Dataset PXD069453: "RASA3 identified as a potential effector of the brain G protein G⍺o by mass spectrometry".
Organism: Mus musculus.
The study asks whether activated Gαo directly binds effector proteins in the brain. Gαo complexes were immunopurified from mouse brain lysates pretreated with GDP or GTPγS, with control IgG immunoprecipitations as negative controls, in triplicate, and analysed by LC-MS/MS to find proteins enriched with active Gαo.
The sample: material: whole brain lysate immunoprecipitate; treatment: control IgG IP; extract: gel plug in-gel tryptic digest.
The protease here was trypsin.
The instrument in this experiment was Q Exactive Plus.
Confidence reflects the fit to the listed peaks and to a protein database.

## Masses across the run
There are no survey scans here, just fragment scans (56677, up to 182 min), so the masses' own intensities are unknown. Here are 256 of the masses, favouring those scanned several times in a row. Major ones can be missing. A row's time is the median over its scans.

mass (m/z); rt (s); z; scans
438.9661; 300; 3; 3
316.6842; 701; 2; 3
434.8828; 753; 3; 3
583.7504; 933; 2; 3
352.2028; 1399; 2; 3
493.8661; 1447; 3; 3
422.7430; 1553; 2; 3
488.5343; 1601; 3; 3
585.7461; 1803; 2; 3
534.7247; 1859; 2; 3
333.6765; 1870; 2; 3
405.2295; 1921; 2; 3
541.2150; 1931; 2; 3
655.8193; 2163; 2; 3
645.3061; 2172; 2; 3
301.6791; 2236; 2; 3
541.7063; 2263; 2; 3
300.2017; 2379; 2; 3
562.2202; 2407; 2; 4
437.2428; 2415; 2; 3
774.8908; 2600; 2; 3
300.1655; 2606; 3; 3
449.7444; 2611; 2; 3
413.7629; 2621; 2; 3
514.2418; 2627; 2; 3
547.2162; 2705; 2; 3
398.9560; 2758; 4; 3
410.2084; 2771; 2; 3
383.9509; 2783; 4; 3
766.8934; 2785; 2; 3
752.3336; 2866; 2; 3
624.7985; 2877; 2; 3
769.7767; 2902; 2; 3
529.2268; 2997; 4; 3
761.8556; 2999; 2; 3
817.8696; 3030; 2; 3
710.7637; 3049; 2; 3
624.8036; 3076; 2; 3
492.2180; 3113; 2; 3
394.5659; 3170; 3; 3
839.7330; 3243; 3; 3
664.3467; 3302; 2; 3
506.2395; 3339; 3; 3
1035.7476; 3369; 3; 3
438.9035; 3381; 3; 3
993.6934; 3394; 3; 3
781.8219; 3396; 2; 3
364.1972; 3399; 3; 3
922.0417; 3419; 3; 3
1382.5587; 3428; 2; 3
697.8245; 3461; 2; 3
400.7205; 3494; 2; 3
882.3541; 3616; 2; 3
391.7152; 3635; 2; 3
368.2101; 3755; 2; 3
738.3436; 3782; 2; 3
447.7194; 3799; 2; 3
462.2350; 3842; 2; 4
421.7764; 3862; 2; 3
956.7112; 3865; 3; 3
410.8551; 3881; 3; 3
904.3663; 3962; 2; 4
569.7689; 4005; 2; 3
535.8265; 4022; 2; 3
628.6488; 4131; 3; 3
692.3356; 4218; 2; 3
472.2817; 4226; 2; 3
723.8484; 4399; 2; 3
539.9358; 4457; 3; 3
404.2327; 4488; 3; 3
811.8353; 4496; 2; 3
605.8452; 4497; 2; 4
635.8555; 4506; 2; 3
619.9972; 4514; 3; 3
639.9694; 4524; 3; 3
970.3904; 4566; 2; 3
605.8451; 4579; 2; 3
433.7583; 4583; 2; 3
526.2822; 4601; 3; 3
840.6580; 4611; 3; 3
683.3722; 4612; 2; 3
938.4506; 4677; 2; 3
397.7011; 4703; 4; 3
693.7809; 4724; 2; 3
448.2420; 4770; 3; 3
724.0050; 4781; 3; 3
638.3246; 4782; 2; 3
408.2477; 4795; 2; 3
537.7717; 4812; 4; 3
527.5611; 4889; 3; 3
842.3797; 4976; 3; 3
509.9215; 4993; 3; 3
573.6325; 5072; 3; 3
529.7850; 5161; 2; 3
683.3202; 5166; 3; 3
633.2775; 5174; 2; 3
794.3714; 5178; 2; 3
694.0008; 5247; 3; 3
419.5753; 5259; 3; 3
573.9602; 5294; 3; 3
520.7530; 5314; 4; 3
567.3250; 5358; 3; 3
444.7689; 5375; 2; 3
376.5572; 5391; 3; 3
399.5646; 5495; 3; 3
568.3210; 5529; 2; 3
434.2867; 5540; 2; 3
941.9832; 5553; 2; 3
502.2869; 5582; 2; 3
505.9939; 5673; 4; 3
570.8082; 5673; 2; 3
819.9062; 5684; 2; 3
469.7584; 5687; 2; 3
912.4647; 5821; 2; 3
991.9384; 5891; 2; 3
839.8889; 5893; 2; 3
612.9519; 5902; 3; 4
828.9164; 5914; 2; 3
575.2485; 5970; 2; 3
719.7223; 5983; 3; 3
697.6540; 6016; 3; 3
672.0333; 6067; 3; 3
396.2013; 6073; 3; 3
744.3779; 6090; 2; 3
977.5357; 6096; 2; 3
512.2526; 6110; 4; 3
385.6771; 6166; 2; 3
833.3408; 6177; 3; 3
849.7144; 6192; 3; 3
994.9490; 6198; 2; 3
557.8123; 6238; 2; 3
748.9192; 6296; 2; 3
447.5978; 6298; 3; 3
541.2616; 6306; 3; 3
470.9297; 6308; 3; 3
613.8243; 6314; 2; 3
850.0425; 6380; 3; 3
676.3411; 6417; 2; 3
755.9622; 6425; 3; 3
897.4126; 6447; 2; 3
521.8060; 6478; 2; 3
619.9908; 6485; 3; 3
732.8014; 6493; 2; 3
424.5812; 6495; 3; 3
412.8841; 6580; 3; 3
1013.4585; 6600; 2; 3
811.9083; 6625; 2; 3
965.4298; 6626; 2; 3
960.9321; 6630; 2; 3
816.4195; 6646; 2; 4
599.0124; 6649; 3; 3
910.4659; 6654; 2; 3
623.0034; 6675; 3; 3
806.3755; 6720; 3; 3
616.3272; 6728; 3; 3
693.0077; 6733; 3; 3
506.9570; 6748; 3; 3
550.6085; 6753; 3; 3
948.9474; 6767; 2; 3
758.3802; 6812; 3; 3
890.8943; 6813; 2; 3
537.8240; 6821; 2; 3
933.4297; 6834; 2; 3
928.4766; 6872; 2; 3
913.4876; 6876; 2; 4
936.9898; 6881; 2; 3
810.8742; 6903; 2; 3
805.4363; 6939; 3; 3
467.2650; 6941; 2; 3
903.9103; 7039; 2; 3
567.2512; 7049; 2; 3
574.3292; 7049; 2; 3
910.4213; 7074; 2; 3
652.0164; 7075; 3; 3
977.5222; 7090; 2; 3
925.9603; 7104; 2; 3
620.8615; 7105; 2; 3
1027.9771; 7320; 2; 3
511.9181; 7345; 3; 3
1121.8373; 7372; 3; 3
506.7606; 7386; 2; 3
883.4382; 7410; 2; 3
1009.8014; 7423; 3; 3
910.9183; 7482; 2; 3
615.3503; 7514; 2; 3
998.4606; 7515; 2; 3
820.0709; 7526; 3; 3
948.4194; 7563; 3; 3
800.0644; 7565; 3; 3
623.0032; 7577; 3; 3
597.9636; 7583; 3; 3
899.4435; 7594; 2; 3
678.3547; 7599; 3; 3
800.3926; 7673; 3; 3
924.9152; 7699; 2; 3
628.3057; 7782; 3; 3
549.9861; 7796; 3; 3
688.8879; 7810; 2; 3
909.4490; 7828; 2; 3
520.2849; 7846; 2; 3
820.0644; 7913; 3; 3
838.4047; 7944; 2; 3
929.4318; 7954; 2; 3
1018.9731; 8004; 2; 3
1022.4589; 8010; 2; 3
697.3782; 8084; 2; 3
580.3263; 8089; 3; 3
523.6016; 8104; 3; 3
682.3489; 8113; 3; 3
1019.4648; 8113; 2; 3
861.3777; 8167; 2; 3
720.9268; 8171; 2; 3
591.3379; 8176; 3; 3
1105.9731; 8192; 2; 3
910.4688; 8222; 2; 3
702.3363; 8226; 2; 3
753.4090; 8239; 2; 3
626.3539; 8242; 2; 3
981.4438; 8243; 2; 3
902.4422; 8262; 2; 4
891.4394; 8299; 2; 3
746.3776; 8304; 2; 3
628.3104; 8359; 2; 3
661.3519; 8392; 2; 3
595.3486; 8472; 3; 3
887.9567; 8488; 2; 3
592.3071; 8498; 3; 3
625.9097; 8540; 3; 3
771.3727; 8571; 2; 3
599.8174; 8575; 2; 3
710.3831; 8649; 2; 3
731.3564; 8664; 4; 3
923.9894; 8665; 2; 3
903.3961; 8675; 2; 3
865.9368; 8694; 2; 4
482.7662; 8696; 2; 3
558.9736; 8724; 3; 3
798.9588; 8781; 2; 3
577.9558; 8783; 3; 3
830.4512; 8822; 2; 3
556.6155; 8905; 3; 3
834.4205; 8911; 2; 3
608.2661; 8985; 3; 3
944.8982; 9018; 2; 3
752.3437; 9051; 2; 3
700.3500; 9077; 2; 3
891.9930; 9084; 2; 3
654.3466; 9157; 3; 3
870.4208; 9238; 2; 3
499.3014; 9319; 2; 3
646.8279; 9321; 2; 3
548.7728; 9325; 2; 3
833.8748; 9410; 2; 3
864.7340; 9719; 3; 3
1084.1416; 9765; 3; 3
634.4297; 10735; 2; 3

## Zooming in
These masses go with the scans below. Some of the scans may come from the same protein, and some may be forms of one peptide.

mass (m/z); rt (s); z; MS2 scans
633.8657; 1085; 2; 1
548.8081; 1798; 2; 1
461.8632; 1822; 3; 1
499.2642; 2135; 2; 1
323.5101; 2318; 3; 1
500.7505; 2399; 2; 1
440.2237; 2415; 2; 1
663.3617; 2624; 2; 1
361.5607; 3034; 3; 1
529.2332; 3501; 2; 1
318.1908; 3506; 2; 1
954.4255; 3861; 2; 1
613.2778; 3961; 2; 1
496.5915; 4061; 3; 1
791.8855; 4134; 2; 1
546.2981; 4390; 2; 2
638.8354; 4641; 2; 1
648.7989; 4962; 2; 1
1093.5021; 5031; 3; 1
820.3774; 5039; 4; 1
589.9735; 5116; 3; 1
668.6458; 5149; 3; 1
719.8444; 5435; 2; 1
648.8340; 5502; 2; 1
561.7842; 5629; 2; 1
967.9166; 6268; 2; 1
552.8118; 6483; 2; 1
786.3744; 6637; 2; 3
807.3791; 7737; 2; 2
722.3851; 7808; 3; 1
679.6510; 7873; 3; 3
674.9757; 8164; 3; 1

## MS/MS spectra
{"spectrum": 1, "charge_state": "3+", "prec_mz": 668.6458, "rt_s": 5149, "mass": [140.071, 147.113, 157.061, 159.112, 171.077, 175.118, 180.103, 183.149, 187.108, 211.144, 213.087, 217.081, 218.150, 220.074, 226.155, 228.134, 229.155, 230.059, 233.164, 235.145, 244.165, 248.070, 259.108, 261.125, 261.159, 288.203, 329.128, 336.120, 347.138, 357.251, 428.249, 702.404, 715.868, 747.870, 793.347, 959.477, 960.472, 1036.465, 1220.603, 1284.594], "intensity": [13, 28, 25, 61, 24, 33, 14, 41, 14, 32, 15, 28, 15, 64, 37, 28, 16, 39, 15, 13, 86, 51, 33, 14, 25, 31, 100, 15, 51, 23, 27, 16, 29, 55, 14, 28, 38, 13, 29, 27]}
Fragment annotation: y1 at 147.113, y2 at 218.150, y7 at 793.347, y9 at 1036.465, y11 at 1284.594, y13(2+) at 747.870, b2 at 248.070, b3 at 347.138, y13-CH4SO(2+) at 715.868, b2-H2O at 230.059, b3-H2O at 329.128, a2 at 220.074
Proposed sequence: C(+57.02)SVYPLTFDKNENM(+15.99)AAK
Confidence: secure, 99%
Source protein: Guanine nucleotide-binding protein subunit beta-5 (Gnb5, P62881)

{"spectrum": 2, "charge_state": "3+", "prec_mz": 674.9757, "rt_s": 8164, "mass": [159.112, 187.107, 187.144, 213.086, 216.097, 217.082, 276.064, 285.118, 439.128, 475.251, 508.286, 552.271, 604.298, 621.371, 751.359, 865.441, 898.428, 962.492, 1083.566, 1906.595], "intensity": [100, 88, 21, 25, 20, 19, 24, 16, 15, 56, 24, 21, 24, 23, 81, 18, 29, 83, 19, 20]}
Fragment annotation: y4 at 475.251, y5 at 604.298, y6 at 751.359, y7 at 898.428, b2 at 187.107, a2 at 159.112, internal SQ at 216.097, internal C(+57.02)D at 276.064, internal C(+57.02)DY at 439.128
Proposed sequence: SVVSQSVC(+57.02)DYFFEAQEK
Confidence: probable, 90%
Source protein: AP-3 complex subunit mu-1 (Ap3m1, Q9JKC8)

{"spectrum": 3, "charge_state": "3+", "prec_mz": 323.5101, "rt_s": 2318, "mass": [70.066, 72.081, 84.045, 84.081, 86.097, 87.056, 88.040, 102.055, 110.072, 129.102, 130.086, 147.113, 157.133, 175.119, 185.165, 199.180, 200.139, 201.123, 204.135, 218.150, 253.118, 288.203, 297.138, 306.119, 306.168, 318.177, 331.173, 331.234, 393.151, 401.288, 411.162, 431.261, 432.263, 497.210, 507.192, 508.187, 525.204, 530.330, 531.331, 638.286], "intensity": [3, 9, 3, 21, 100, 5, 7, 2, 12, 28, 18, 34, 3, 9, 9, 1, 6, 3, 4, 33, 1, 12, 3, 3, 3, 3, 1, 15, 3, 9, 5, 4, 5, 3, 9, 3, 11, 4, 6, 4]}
Fragment annotation: y1 at 147.113, y2 at 218.150, y3 at 331.234, b4 at 411.162, b5 at 525.204, b6 at 638.286, y1-H2O at 129.102, y1-NH3 at 130.086, y2-H2O at 200.139, y2-NH3 at 201.123, b3-H2O at 306.119, b4-H2O at 393.151, b5-H2O at 507.192, a1 at 88.040, a5 at 497.210, Imm-K-NH3 at 84.081, Imm-L/I at 86.097, Imm-N at 87.056, Imm-H at 110.072
Proposed sequence: DAHSNLLAK
Confidence: secure, 99%
Source protein: Protein NipSnap homolog 2 (Nipsnap2, O55126)

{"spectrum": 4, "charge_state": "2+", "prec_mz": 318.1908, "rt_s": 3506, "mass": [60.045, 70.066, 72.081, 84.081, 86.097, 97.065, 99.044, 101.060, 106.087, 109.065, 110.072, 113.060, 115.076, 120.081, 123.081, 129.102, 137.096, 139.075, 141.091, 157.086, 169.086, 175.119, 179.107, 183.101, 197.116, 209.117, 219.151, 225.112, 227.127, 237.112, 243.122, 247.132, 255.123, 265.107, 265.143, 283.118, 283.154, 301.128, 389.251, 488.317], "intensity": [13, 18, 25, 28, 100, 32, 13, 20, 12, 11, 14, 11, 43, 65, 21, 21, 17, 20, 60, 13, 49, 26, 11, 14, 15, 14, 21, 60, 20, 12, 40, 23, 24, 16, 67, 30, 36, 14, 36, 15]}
Fragment annotation: nothing assigned
Proposed sequence: unknown

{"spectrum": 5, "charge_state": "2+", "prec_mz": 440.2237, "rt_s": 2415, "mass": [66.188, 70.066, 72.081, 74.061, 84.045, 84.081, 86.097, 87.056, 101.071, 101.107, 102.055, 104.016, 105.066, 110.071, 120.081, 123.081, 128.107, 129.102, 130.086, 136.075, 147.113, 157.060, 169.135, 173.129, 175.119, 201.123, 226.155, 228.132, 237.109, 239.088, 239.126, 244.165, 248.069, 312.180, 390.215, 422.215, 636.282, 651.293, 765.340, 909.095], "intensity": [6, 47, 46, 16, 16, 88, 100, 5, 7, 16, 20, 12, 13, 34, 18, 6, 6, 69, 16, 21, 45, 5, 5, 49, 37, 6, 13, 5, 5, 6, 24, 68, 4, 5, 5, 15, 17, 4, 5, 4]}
Fragment annotation: y1 at 147.113, y2 at 244.165, b3 at 390.215, b5 at 636.282, y1-H2O at 129.102, y1-NH3 at 130.086, y2-H2O at 226.155, y4-NH3(2+) at 237.109, a1 at 101.107, Imm-P at 70.066, Imm-K-NH3 at 84.081, Imm-N at 87.056, Imm-F at 120.081
Proposed sequence: KFNMDPK
Confidence: outside chance, 35%
Alternative assignments: another sequence or form - favoured, 65%
Source protein: Cytohesin-2 (Cyth2, P63034) (or a close relative), if the peptide is right

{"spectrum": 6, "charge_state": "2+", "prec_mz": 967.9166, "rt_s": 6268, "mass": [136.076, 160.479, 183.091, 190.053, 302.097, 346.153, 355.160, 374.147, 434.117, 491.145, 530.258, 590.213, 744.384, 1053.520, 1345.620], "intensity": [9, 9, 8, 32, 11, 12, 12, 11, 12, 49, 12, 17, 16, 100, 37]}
Fragment annotation: y4 at 530.258, y6 at 744.384, y9 at 1053.520, y11 at 1345.620, b1 at 190.053, b3 at 434.117, b4 at 491.145, b5 at 590.213, internal EDG at 302.097, Imm-Y at 136.076
Proposed sequence: (+42.01)-M(+15.99)EDGVYEPPDLTPEER
Confidence: probable, 90%
Source protein: Cytohesin-2 (Cyth2, P63034)

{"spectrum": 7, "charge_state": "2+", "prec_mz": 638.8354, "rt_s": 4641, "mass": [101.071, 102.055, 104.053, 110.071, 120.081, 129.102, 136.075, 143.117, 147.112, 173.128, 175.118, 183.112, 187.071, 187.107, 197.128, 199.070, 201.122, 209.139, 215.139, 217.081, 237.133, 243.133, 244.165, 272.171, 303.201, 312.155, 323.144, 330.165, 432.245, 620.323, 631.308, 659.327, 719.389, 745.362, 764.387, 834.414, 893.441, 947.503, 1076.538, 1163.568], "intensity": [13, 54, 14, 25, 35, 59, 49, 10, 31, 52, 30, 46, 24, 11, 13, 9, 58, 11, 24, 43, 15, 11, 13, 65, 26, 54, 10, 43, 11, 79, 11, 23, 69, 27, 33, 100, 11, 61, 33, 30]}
Fragment annotation: y1 at 147.112, y3 at 303.201, y4 at 432.245, y6 at 620.323, y7 at 719.389, y8 at 834.414, y9 at 947.503, y10 at 1076.538, y11 at 1163.568, b2 at 201.122, b3 at 330.165, y1-H2O at 129.102, b2-H2O at 183.112, b3-H2O at 312.155, a2 at 173.128, internal EG at 187.071, internal VS at 187.107, internal SE-H2O at 199.070, internal EI-CO at 215.139, internal SE at 217.081, internal EI at 243.133, Imm-E at 102.055
Proposed sequence: LSEIDVSTEGVK
Confidence: secure, 99%
Source protein: EF-hand domain-containing protein D2 (Efhd2, Q9D8Y0)

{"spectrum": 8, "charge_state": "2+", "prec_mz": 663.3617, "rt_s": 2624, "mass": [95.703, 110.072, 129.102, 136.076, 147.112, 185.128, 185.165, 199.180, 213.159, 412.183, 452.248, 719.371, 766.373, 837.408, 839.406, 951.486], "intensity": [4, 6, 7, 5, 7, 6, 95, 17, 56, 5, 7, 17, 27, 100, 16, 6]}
Fragment annotation: nothing assigned
Proposed sequence: unassigned

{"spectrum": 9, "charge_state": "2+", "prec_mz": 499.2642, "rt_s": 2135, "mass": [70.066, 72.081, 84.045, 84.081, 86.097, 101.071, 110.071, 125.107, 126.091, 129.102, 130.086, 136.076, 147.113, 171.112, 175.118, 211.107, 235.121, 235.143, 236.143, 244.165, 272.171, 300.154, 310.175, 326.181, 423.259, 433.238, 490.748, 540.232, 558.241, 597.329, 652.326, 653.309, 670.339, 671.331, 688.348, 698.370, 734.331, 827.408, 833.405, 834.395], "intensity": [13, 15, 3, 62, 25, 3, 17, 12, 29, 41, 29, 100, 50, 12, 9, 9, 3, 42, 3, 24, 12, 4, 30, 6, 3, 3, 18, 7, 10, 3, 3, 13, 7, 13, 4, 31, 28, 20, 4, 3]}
Fragment annotation: y1 at 147.113, y2 at 310.175, y3 at 423.259, y6 at 698.370, y7 at 827.408, b1 at 171.112, b2 at 300.154, b6 at 688.348, y1-H2O at 129.102, y1-NH3 at 130.086, b5-NH3 at 558.241, b6-H2O at 670.339, b7-H2O at 833.405, p-NH3(2+) at 490.748, Imm-E-H2O at 84.045, Imm-K-NH3 at 84.081, Imm-L/I at 86.097, Imm-Y at 136.076
Proposed sequence: (+42.01)-KETSSLYK
Confidence: probable, 90%
Source protein: Protein NipSnap homolog 2 (Nipsnap2, O55126)

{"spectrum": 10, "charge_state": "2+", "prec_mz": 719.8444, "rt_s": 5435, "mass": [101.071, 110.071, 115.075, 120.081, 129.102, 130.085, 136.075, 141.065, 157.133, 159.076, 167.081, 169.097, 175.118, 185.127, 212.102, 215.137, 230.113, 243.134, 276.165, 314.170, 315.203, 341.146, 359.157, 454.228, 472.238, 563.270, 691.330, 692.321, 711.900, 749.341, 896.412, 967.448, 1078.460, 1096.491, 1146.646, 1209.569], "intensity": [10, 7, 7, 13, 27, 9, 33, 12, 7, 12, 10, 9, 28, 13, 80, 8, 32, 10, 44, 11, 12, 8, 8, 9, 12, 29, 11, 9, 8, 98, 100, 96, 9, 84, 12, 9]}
Fragment annotation: y1 at 175.118, y2 at 276.165, y5 at 563.270, y6 at 692.321, y7 at 749.341, y8 at 896.412, y9 at 967.448, y10 at 1096.491, y11 at 1209.569, b2 at 159.076, b3 at 230.113, b5 at 472.238, b2-H2O at 141.065, b3-H2O at 212.102, b5-H2O at 454.228, internal AL-CO at 157.133, internal AL at 185.127, internal LE-CO at 215.137, internal LE at 243.134, internal ALE at 314.170, Imm-F at 120.081
Proposed sequence: ASALEAFGESAETR
Confidence: secure, 99%
Source protein: Tubulin-specific chaperone D (Tbcd, Q8BYA0)

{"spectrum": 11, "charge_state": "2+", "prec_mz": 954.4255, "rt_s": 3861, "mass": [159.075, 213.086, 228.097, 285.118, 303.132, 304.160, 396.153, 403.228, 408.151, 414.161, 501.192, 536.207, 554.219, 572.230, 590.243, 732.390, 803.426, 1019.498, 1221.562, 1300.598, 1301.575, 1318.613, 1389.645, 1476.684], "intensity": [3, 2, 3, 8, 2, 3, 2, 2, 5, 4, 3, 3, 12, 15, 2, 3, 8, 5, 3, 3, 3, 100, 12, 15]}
Fragment annotation: y2 at 304.160, y3 at 403.228, y6 at 732.390, y7 at 803.426, y9 at 1019.498, y11 at 1221.562, y12 at 1318.613, y13 at 1389.645, y14 at 1476.684, b4 at 303.132, b7 at 590.243, y12-H2O at 1300.598, y12-NH3 at 1301.575, b4-H2O at 285.118, b5-H2O at 414.161, b6-H2O at 501.192, b7-H2O at 572.230, internal GT at 159.075
Proposed sequence: GSGTESAPSDTDASLEVER
Confidence: secure, 99%
Source protein: Tectonin beta-propeller repeat-containing protein 1 (Tecpr1, Q80VP0)

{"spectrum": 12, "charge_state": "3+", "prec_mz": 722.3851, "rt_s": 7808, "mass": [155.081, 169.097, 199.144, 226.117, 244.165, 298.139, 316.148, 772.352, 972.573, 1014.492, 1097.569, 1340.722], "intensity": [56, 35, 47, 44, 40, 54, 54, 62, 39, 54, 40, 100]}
Fragment annotation: y2 at 244.165, y11 at 1340.722, b2 at 155.081, b3 at 226.117, internal PAE at 298.139
Proposed sequence: GPASTPAELPWTNIDLKEPK at M+1
Confidence: uncertain, 60%
Alternative assignments: another sequence or form - uncertain, 40%
Source protein: Tectonin beta-propeller repeat-containing protein 1 (Tecpr1, Q80VP0), if the peptide is right

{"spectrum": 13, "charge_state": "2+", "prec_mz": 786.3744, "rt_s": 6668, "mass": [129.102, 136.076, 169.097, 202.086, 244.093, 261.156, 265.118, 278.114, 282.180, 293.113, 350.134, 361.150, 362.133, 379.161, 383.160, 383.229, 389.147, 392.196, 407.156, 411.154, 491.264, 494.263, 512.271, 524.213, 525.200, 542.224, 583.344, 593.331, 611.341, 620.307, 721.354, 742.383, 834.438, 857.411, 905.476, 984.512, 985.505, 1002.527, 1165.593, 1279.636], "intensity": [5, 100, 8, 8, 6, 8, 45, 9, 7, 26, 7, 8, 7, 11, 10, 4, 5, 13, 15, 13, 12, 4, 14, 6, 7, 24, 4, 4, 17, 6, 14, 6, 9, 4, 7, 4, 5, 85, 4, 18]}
Fragment annotation: y2 at 261.156, y3 at 392.196, y4 at 491.264, y5 at 620.307, y6 at 721.354, y7 at 834.438, y8 at 905.476, y9 at 1002.527, y10 at 1165.593, y12 at 1279.636, b2 at 293.113, b3 at 350.134, b4 at 407.156, y1-H2O at 129.102, y9-H2O at 984.512, y9-NH3 at 985.505, b4-H2O at 389.147, a2 at 265.118, a4 at 379.161, internal PA at 169.097, internal EGG at 244.093, internal GGY at 278.114, internal PAL at 282.180, internal PALT at 383.229, internal PALTE at 512.271, internal PALTEV at 611.341, Imm-Y at 136.076
Proposed sequence: YEGGYPALTEVMNK
Confidence: secure, 99%
Source protein: Protein NipSnap homolog 2 (Nipsnap2, O55126)

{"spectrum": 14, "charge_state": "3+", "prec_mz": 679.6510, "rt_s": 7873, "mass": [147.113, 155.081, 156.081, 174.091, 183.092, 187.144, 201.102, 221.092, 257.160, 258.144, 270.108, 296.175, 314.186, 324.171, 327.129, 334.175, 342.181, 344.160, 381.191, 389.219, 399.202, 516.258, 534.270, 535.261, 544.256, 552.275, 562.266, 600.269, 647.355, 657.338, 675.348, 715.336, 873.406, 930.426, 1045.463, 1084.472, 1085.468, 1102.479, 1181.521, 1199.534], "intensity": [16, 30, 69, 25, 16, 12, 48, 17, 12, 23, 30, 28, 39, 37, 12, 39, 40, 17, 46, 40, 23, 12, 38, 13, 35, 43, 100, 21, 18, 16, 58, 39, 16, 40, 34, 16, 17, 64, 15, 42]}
Fragment annotation: nothing assigned
Proposed sequence: no peptide assigned

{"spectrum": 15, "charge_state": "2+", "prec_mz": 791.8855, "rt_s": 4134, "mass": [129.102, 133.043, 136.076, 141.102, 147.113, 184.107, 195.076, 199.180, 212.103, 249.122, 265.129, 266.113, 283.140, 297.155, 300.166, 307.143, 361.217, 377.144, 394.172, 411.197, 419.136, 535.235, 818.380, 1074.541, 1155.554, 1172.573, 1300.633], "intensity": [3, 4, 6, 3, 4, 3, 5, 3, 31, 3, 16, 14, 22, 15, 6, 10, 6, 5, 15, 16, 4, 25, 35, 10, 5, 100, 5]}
Fragment annotation: y3 at 361.217, y8 at 818.380, y12 at 1172.573, y13 at 1300.633, b2 at 212.103, b3 at 283.140, b4 at 411.197, y12-NH3 at 1155.554, b2-NH3 at 195.076, b3-H2O at 265.129, b3-NH3 at 266.113, b4-NH3 at 394.172, a2 at 184.107, internal PAQ at 297.155
Proposed sequence: NPAQPASVPGGMDVSR
Confidence: probable, 90%
Source protein: Glutamyl-tRNA(Gln) amidotransferase subunit A, mitochondrial (Qrsl1, Q9CZN8)

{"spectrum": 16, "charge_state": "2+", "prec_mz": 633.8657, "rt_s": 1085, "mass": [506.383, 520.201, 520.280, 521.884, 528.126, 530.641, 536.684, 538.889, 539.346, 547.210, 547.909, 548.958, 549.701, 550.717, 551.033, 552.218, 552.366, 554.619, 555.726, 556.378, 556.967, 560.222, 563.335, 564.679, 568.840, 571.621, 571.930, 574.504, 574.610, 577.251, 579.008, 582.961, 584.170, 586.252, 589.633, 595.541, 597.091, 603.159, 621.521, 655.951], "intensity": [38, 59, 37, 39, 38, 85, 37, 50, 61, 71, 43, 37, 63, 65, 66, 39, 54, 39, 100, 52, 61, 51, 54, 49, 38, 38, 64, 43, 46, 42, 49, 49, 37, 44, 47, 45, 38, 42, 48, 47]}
Fragment annotation: nothing assigned
Proposed sequence: none found

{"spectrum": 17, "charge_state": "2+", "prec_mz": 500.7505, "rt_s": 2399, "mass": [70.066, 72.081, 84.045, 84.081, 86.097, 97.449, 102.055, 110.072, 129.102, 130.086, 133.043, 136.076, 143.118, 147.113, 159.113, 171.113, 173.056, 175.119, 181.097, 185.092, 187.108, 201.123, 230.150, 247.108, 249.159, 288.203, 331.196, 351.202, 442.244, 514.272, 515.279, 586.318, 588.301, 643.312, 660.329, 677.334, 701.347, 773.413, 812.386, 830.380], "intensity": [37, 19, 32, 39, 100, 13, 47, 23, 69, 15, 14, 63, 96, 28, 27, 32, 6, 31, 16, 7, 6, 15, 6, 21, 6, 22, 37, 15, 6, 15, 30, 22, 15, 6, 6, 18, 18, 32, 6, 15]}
Fragment annotation: y1 at 147.113, y3 at 331.196, y5 at 515.279, y6 at 586.318, y7 at 701.347, y8 at 830.380, b2 at 171.113, y1-H2O at 129.102, y1-NH3 at 130.086, y8-H2O at 812.386, a2 at 143.118, internal PS at 185.092, Imm-P at 70.066, Imm-E-H2O at 84.045, Imm-K-NH3 at 84.081, Imm-L/I at 86.097, Imm-E at 102.055
Proposed sequence: GLEDAPSPSK
Confidence: secure, 99%
Source protein: Testis-specific Y-encoded-like protein 4 (Tspyl4, Q8VD63)

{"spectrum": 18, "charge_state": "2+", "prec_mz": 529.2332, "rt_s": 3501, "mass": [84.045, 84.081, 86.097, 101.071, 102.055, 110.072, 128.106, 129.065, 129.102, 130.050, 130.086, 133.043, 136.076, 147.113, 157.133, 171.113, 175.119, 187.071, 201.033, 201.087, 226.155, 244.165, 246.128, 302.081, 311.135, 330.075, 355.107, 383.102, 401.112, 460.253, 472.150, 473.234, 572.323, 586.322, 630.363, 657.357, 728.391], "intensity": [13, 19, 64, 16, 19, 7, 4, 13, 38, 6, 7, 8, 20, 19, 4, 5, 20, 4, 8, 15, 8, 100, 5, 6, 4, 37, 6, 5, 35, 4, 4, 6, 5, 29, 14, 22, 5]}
Fragment annotation: y1 at 147.113, y2 at 244.165, y4 at 473.234, y5 at 586.322, y6 at 657.357, y7 at 728.391, b2 at 201.033, b3 at 330.075, b4 at 401.112, b5 at 472.150, y1-H2O at 129.102, y1-NH3 at 130.086, y2-H2O at 226.155, b4-H2O at 383.102, a3 at 302.081, internal GE at 187.071, internal EA at 201.087, Imm-E-H2O at 84.045, Imm-K-NH3 at 84.081, Imm-L/I at 86.097, Imm-E at 102.055
Proposed sequence: C(+39.99)GEAALNDPK
Confidence: favoured, 75%
Alternative assignments: another sequence or form - outside chance, 25%
Source protein: Cullin-1 (Cul1, Q9WTX6), if the peptide is right

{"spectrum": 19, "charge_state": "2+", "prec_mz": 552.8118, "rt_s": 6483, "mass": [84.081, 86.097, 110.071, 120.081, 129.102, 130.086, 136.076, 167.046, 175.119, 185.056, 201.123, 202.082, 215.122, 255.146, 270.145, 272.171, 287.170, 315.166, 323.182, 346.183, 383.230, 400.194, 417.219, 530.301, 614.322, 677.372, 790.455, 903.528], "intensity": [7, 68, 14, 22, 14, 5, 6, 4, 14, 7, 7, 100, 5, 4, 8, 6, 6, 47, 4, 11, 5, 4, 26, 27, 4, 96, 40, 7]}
Fragment annotation: y1 at 175.119, y3 at 346.183, y4 at 417.219, y5 at 530.301, y6 at 677.372, y7 at 790.455, b2 at 202.082, b3 at 315.166, y4-NH3 at 400.194, b2-NH3 at 185.056, a3 at 287.170, Imm-L/I at 86.097, Imm-F at 120.081
Proposed sequence: SNLIFLAGNR
Confidence: secure, 99%
Source protein: Alanyl-tRNA editing protein Aarsd1 (Aarsd1, Q3THG9)

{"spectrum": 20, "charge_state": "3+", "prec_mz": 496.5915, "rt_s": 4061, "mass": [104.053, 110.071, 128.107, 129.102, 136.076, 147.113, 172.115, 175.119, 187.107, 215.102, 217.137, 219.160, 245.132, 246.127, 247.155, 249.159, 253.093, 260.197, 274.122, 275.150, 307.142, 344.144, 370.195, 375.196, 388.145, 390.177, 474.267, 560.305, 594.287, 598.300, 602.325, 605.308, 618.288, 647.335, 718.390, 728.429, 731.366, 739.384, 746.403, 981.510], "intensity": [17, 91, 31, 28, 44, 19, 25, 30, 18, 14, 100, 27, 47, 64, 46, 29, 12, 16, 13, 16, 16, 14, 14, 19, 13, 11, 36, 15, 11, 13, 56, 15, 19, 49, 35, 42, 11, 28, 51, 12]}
Fragment annotation: y1 at 175.119, y3 at 375.196, y4 at 474.267, y5 at 602.325, y6 at 739.384, y6(2+) at 370.195, y8 at 981.510, y10(2+) at 598.300, b2-H2O at 275.150, b3-H2O at 390.177, b5-H2O at 618.288, b6-H2O at 731.366, a1 at 128.107, internal DVE at 344.144, Imm-H at 110.071
Proposed sequence: (+42.01)-LHDVELHQVAER
Confidence: probable, 85%
Alternative assignments: another sequence or form - outside chance, 15%
Source protein: Guanine nucleotide-binding protein subunit beta-5 (Gnb5, P62881)

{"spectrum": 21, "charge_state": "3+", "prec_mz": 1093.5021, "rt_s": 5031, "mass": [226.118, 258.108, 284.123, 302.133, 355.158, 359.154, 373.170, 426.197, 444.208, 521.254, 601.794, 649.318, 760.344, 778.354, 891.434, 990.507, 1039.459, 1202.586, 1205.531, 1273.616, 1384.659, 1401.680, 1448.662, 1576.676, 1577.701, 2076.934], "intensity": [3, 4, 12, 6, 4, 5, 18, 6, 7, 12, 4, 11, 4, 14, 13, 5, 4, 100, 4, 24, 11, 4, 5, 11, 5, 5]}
Fragment annotation: y5 at 521.254, y6 at 649.318, y7 at 778.354, y8 at 891.434, y9 at 990.507, y11 at 1202.586, y11(2+) at 601.794, y12 at 1273.616, y13 at 1401.680, b3 at 302.133, b4 at 373.170, b5 at 444.208, b16 at 1576.676, y7-H2O at 760.344, y13-NH3 at 1384.659, b3-H2O at 284.123, b4-H2O at 355.158, b5-H2O at 426.197, internal PQ at 226.118, internal EQ at 258.108, internal TEQ at 359.154
Proposed sequence: ATEAAPQPHEASGEAEATEQAPDVLEQADTSK
Confidence: uncertain, 40%
Alternative assignments: another sequence or form - uncertain, 60%

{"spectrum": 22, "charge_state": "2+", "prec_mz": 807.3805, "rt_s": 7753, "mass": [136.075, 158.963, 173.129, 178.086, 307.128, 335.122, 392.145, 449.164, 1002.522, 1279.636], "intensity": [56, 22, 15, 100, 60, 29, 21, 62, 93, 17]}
Fragment annotation: y9 at 1002.522, y12 at 1279.636, b2 at 335.122, b3 at 392.145, b4 at 449.164, a1 at 178.086, a2 at 307.128, Imm-Y at 136.075
Proposed sequence: (+42.01)-YEGGYPALTEVMNK
Confidence: uncertain, 40%
Alternative assignments: another sequence or form - uncertain, 60%
Source protein: Protein NipSnap homolog 2 (Nipsnap2, O55126), if the peptide is right

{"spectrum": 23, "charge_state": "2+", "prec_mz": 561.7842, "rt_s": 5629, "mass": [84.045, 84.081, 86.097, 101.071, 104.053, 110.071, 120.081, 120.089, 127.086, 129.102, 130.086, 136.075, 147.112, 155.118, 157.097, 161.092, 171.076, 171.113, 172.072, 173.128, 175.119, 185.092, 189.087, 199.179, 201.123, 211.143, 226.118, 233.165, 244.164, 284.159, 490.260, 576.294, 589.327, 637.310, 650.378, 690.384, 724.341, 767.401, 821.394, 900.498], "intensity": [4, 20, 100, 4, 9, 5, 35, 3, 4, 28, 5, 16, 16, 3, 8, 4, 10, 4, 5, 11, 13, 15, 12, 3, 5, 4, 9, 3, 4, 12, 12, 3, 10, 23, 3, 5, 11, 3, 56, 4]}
Fragment annotation: y1 at 175.119, y5 at 637.310, y6 at 724.341, y7 at 821.394, b2 at 189.087, b2-H2O at 171.076, b3-H2O at 284.159, a2 at 161.092, internal PS-CO at 157.097, internal SL-CO at 173.128, internal PS at 185.092, internal SL at 201.123, internal LP at 211.143, Imm-L/I at 86.097, Imm-M at 104.053, Imm-F at 120.081
Proposed sequence: TSLPSPMFSR
Confidence: secure, 99%
Source protein: Oxysterol-binding protein-related protein 1 (Osbpl1a, Q91XL9)

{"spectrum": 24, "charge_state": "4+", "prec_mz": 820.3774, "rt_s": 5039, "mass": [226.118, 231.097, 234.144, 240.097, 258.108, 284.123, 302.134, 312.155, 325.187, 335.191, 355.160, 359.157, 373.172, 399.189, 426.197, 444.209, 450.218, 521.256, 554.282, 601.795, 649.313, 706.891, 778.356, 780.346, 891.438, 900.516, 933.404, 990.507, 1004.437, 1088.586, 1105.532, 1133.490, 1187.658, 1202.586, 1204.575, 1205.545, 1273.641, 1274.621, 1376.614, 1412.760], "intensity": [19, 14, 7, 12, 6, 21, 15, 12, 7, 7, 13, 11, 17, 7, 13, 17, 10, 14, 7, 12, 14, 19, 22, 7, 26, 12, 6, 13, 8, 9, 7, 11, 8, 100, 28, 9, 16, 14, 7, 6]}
Fragment annotation: y2 at 234.144, y3 at 335.191, y4 at 450.218, y5 at 521.256, y6 at 649.313, y7 at 778.356, y8 at 891.438, y9 at 990.507, y10 at 1105.532, y11 at 1202.586, y11(2+) at 601.795, b3 at 302.134, b4 at 373.172, b5 at 444.209, b14 at 1376.614, b3-H2O at 284.123, b4-H2O at 355.160, b5-H2O at 426.197, internal PQ at 226.118, internal TE at 231.097, internal EQ-H2O at 240.097, internal EQ at 258.108, internal PDV at 312.155, internal TEQ at 359.157, internal PDVLE at 554.282
Proposed sequence: ATEAAPQPHEASGEAEATEQAPDVLEQADTSK
Confidence: uncertain, 40%
Alternative assignments: another sequence or form - uncertain, 60%

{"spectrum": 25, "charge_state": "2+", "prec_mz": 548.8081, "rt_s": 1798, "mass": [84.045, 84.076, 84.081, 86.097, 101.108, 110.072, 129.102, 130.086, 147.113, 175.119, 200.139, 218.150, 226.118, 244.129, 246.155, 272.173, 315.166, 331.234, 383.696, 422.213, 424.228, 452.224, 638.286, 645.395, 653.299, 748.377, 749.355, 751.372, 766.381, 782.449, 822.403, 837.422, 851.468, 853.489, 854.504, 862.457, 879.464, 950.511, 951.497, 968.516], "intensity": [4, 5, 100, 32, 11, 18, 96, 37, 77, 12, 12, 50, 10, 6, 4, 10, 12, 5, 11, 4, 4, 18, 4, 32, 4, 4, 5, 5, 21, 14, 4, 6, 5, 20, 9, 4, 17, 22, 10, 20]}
Relative to scan 3, this peptide measures about 128.09 Da heavier. Shared peaks include that scan's y1, y2 and y3. Moved by the same mass: that scan's b5 to 653.299 (b6 here), b6 to 766.381 (b7 here).
Fragment annotation: y1 at 147.113, y2 at 218.150, y3 at 331.234, y6 at 645.395, y7 at 782.449, y8 at 853.489, y9 at 968.516, b2 at 244.129, b3 at 315.166, b4 at 452.224, b6 at 653.299, b7 at 766.381, b7(2+) at 383.696, b8 at 879.464, b9 at 950.511, y1-H2O at 129.102, y1-NH3 at 130.086, y2-H2O at 200.139, y9-NH3 at 951.497, b2-H2O at 226.118, b7-H2O at 748.377, b7-NH3 at 749.355, a1 at 101.108, a4 at 424.228, a8 at 851.468, Imm-K-NH3 at 84.081, Imm-L/I at 86.097, Imm-H at 110.072
Proposed sequence: KDAHSNLLAK
Confidence: secure, 99%
Source protein: Protein NipSnap homolog 2 (Nipsnap2, O55126)

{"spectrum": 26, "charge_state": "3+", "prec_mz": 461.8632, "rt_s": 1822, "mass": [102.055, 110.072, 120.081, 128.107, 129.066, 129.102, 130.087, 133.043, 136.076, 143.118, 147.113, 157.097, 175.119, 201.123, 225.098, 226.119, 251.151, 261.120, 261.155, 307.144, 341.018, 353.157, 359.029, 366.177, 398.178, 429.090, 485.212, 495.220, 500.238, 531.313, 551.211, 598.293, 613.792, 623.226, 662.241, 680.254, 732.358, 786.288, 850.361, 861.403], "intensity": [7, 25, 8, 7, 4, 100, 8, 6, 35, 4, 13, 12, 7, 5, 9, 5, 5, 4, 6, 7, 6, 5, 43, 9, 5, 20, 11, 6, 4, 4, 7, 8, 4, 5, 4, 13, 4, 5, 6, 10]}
Fragment annotation: y2 at 261.120, y3 at 398.178, y4 at 485.212, y5 at 598.293, b5 at 623.226, b6 at 786.288, internal SHQ at 353.157, Imm-H at 110.072, Imm-C(cam) at 133.043, Imm-Y at 136.076
Proposed sequence: KSC(+57.02)C(+57.02)SYISHQN
Confidence: secure, 99%
Source protein: Isoform E of Rho guanine nucleotide exchange factor 7 (Arhgef7, Q9ES28-5)

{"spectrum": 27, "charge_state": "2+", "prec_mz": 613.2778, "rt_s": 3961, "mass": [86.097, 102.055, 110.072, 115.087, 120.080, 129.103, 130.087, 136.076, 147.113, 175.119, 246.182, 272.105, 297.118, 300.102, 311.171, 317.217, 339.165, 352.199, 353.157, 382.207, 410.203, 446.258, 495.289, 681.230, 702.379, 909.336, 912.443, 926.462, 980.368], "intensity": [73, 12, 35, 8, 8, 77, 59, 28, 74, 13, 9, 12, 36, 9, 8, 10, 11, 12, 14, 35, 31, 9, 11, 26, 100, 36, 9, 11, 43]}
Fragment annotation: y1 at 147.113, y2 at 246.182, y3 at 317.217, y4 at 446.258, y8 at 926.462, b3 at 300.102, b6 at 681.230, b8 at 909.336, b9 at 980.368, y1-H2O at 129.103, y1-NH3 at 130.087, a3 at 272.105, Imm-E at 102.055, Imm-H at 110.072
Proposed sequence: C(+39.99)GVEDHVEAVK
Confidence: favoured, 70%
Alternative assignments: another sequence or form - outside chance, 30%
Source protein: Alanyl-tRNA editing protein Aarsd1 (Aarsd1, Q3THG9), if the peptide is right

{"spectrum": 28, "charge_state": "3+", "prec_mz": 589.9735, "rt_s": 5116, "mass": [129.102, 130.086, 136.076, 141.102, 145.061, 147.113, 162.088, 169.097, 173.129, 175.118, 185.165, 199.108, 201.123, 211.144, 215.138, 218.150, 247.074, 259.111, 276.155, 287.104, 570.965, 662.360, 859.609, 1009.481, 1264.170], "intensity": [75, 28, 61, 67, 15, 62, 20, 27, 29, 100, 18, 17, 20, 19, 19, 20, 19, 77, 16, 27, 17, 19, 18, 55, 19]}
Fragment annotation: nothing assigned
Proposed sequence: unidentified

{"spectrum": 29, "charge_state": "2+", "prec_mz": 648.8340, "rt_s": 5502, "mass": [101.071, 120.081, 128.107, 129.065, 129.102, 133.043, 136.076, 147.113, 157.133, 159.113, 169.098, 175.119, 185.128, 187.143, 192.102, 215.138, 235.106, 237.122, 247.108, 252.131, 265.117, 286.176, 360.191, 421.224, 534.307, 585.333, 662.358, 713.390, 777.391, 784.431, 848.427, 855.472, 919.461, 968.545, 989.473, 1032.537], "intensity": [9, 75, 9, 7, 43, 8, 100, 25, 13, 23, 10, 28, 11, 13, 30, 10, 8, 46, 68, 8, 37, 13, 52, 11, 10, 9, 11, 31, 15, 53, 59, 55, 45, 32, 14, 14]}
Fragment annotation: y1 at 175.119, y3 at 421.224, y4 at 534.307, y6 at 777.391, y7 at 848.427, y8 at 919.461, y9 at 1032.537, b2 at 265.117, y5-CH4SO at 585.333, y6-CH4SO at 713.390, y7-CH4SO at 784.431, y9-CH4SO at 968.545, b2-H2O at 247.108, b3-H2O at 360.191, a2 at 237.122, internal LA-CO at 157.133, internal LA at 185.128, internal TL-CO at 187.143, internal TL at 215.138, internal TLA at 286.176, Imm-Q at 101.071, Imm-Y at 136.076
Proposed sequence: YTLAAQDLVM(+15.99)R
Confidence: secure, 99%
Source protein: Protein phosphatase 1H (Ppm1h, Q3UYC0)

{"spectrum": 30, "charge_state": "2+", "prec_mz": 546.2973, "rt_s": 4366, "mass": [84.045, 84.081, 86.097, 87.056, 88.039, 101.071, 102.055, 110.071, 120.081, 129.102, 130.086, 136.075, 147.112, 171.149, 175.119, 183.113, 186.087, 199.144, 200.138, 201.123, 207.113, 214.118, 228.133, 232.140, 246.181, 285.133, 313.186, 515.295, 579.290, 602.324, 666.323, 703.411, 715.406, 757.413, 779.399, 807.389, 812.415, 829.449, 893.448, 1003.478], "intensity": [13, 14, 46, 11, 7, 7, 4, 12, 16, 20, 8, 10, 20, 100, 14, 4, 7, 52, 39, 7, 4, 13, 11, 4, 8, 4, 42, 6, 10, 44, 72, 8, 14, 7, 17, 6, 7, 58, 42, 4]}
Fragment annotation: y1 at 175.119, y2 at 232.140, y5 at 579.290, y6 at 666.323, y7 at 779.399, y8 at 893.448, b2 at 199.144, b3 at 313.186, y5-CH4SO at 515.295, y6-CH4SO at 602.324, y7-CH4SO at 715.406, y8-CH4SO at 829.449, a2 at 171.149, internal IS-H2O at 183.113, internal NI-CO at 200.138, internal IS at 201.123, internal VN at 214.118, internal NI at 228.133, Imm-L/I at 86.097, Imm-N at 87.056
Proposed sequence: VVNISSM(+15.99)LGR
Confidence: secure, 99%
Source protein: D-beta-hydroxybutyrate dehydrogenase, mitochondrial (Bdh1, Q80XN0)

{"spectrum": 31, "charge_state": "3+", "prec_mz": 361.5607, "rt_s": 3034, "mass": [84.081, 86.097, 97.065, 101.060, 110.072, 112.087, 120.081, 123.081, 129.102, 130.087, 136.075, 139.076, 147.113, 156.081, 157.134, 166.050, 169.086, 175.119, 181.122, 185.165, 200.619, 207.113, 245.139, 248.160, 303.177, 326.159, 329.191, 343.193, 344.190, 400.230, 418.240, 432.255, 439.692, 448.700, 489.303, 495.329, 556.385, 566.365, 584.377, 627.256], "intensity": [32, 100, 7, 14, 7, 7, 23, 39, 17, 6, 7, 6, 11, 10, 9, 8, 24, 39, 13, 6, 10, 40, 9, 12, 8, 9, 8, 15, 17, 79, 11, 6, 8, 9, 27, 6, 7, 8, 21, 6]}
Fragment annotation: y1 at 175.119, y2 at 303.177, y3 at 400.230, y3(2+) at 200.619, b6 at 584.377, b5-H2O at 495.329, b6-H2O at 566.365, a6 at 556.385, Imm-K-NH3 at 84.081, Imm-L/I at 86.097, Imm-R-NH3 at 112.087
Proposed sequence: KLIGTAVPQR
Confidence: probable, 90%
Source protein: Microtubule-associated protein RP/EB family member 3 (Mapre3, Q6PER3)

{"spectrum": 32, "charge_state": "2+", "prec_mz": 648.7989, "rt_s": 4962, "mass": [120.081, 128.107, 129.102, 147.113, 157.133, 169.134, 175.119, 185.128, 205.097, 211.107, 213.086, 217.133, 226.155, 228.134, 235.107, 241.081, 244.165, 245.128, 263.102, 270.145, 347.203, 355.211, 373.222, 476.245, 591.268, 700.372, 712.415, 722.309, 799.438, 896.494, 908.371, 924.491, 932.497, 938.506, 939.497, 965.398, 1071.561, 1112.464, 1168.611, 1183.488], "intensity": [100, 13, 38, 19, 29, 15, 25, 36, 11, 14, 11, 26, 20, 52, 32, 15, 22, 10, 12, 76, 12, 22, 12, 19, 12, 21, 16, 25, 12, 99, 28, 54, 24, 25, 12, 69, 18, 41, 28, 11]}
Fragment annotation: y1 at 175.119, y3 at 347.203, y4 at 476.245, y5 at 591.268, y6 at 722.309, y8 at 908.371, y9 at 965.398, y10 at 1112.464, y11 at 1183.488, b2 at 185.128, a2 at 157.133, Imm-F at 120.081
Proposed sequence: IAFGGEMDEATR
Confidence: secure, 99%
Source protein: Aldehyde dehydrogenase family 3 member A2 (Aldh3a2, P47740)

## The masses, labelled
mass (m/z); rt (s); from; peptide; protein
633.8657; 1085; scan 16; unknown; -
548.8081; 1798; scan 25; KDAHSNLLAK; Nipsnap2
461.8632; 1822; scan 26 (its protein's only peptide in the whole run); KSC(+57.02)C(+57.02)SYISHQN; Arhgef7 (rests on one peptide)
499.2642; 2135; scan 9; (+42.01)-KETSSLYK; Nipsnap2
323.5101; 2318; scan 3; DAHSNLLAK; Nipsnap2
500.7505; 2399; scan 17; GLEDAPSPSK; Tspyl4
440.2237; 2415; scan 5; KFNMDPK (only a guess); Cyth2 (or a close relative), if the peptide is right
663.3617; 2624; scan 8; unknown; -
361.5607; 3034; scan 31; KLIGTAVPQR; Mapre3
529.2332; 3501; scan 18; C(+39.99)GEAALNDPK (uncertain); Cul1, if the peptide is right
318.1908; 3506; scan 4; unknown; -
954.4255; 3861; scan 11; GSGTESAPSDTDASLEVER; Tecpr1
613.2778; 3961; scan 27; C(+39.99)GVEDHVEAVK (uncertain); Aarsd1, if the peptide is right
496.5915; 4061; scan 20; (+42.01)-LHDVELHQVAER; Gnb5
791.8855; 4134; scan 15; NPAQPASVPGGMDVSR; Qrsl1
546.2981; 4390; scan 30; VVNISSM(+15.99)LGR; Bdh1
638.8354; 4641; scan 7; LSEIDVSTEGVK; Efhd2
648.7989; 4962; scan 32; IAFGGEMDEATR; Aldh3a2
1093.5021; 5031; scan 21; ATEAAPQPHEASGEAEATEQAPDVLEQADTSK (only a guess); -
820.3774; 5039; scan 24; ATEAAPQPHEASGEAEATEQAPDVLEQADTSK (only a guess); -
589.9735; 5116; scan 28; unknown; -
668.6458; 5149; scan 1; C(+57.02)SVYPLTFDKNENM(+15.99)AAK; Gnb5
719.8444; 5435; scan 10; ASALEAFGESAETR; Tbcd
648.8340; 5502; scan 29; YTLAAQDLVM(+15.99)R; Ppm1h
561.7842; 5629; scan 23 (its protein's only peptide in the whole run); TSLPSPMFSR; Osbpl1a (rests on one peptide)
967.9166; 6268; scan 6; (+42.01)-M(+15.99)EDGVYEPPDLTPEER; Cyth2
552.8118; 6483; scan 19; SNLIFLAGNR; Aarsd1
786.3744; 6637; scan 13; YEGGYPALTEVMNK; Nipsnap2
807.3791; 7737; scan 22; (+42.01)-YEGGYPALTEVMNK (only a guess); Nipsnap2, if the peptide is right
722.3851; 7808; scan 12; GPASTPAELPWTNIDLKEPK at M+1 (uncertain); Tecpr1, if the peptide is right
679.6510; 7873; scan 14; unknown; -
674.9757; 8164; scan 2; SVVSQSVC(+57.02)DYFFEAQEK; Ap3m1

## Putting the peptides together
- Scans 1 and 20: 2 peptides of Guanine nucleotide-binding protein subunit beta-5 (Gnb5, P62881). These scans cover residues 75-86 and 171-187 of its 395 residues.
- Scans 3, 9, 13 and 25: 4 peptides of Protein NipSnap homolog 2 (Nipsnap2, O55126). These scans cover residues 53-70 and 125-138 of its 281 residues. Scan 22 may belong here too.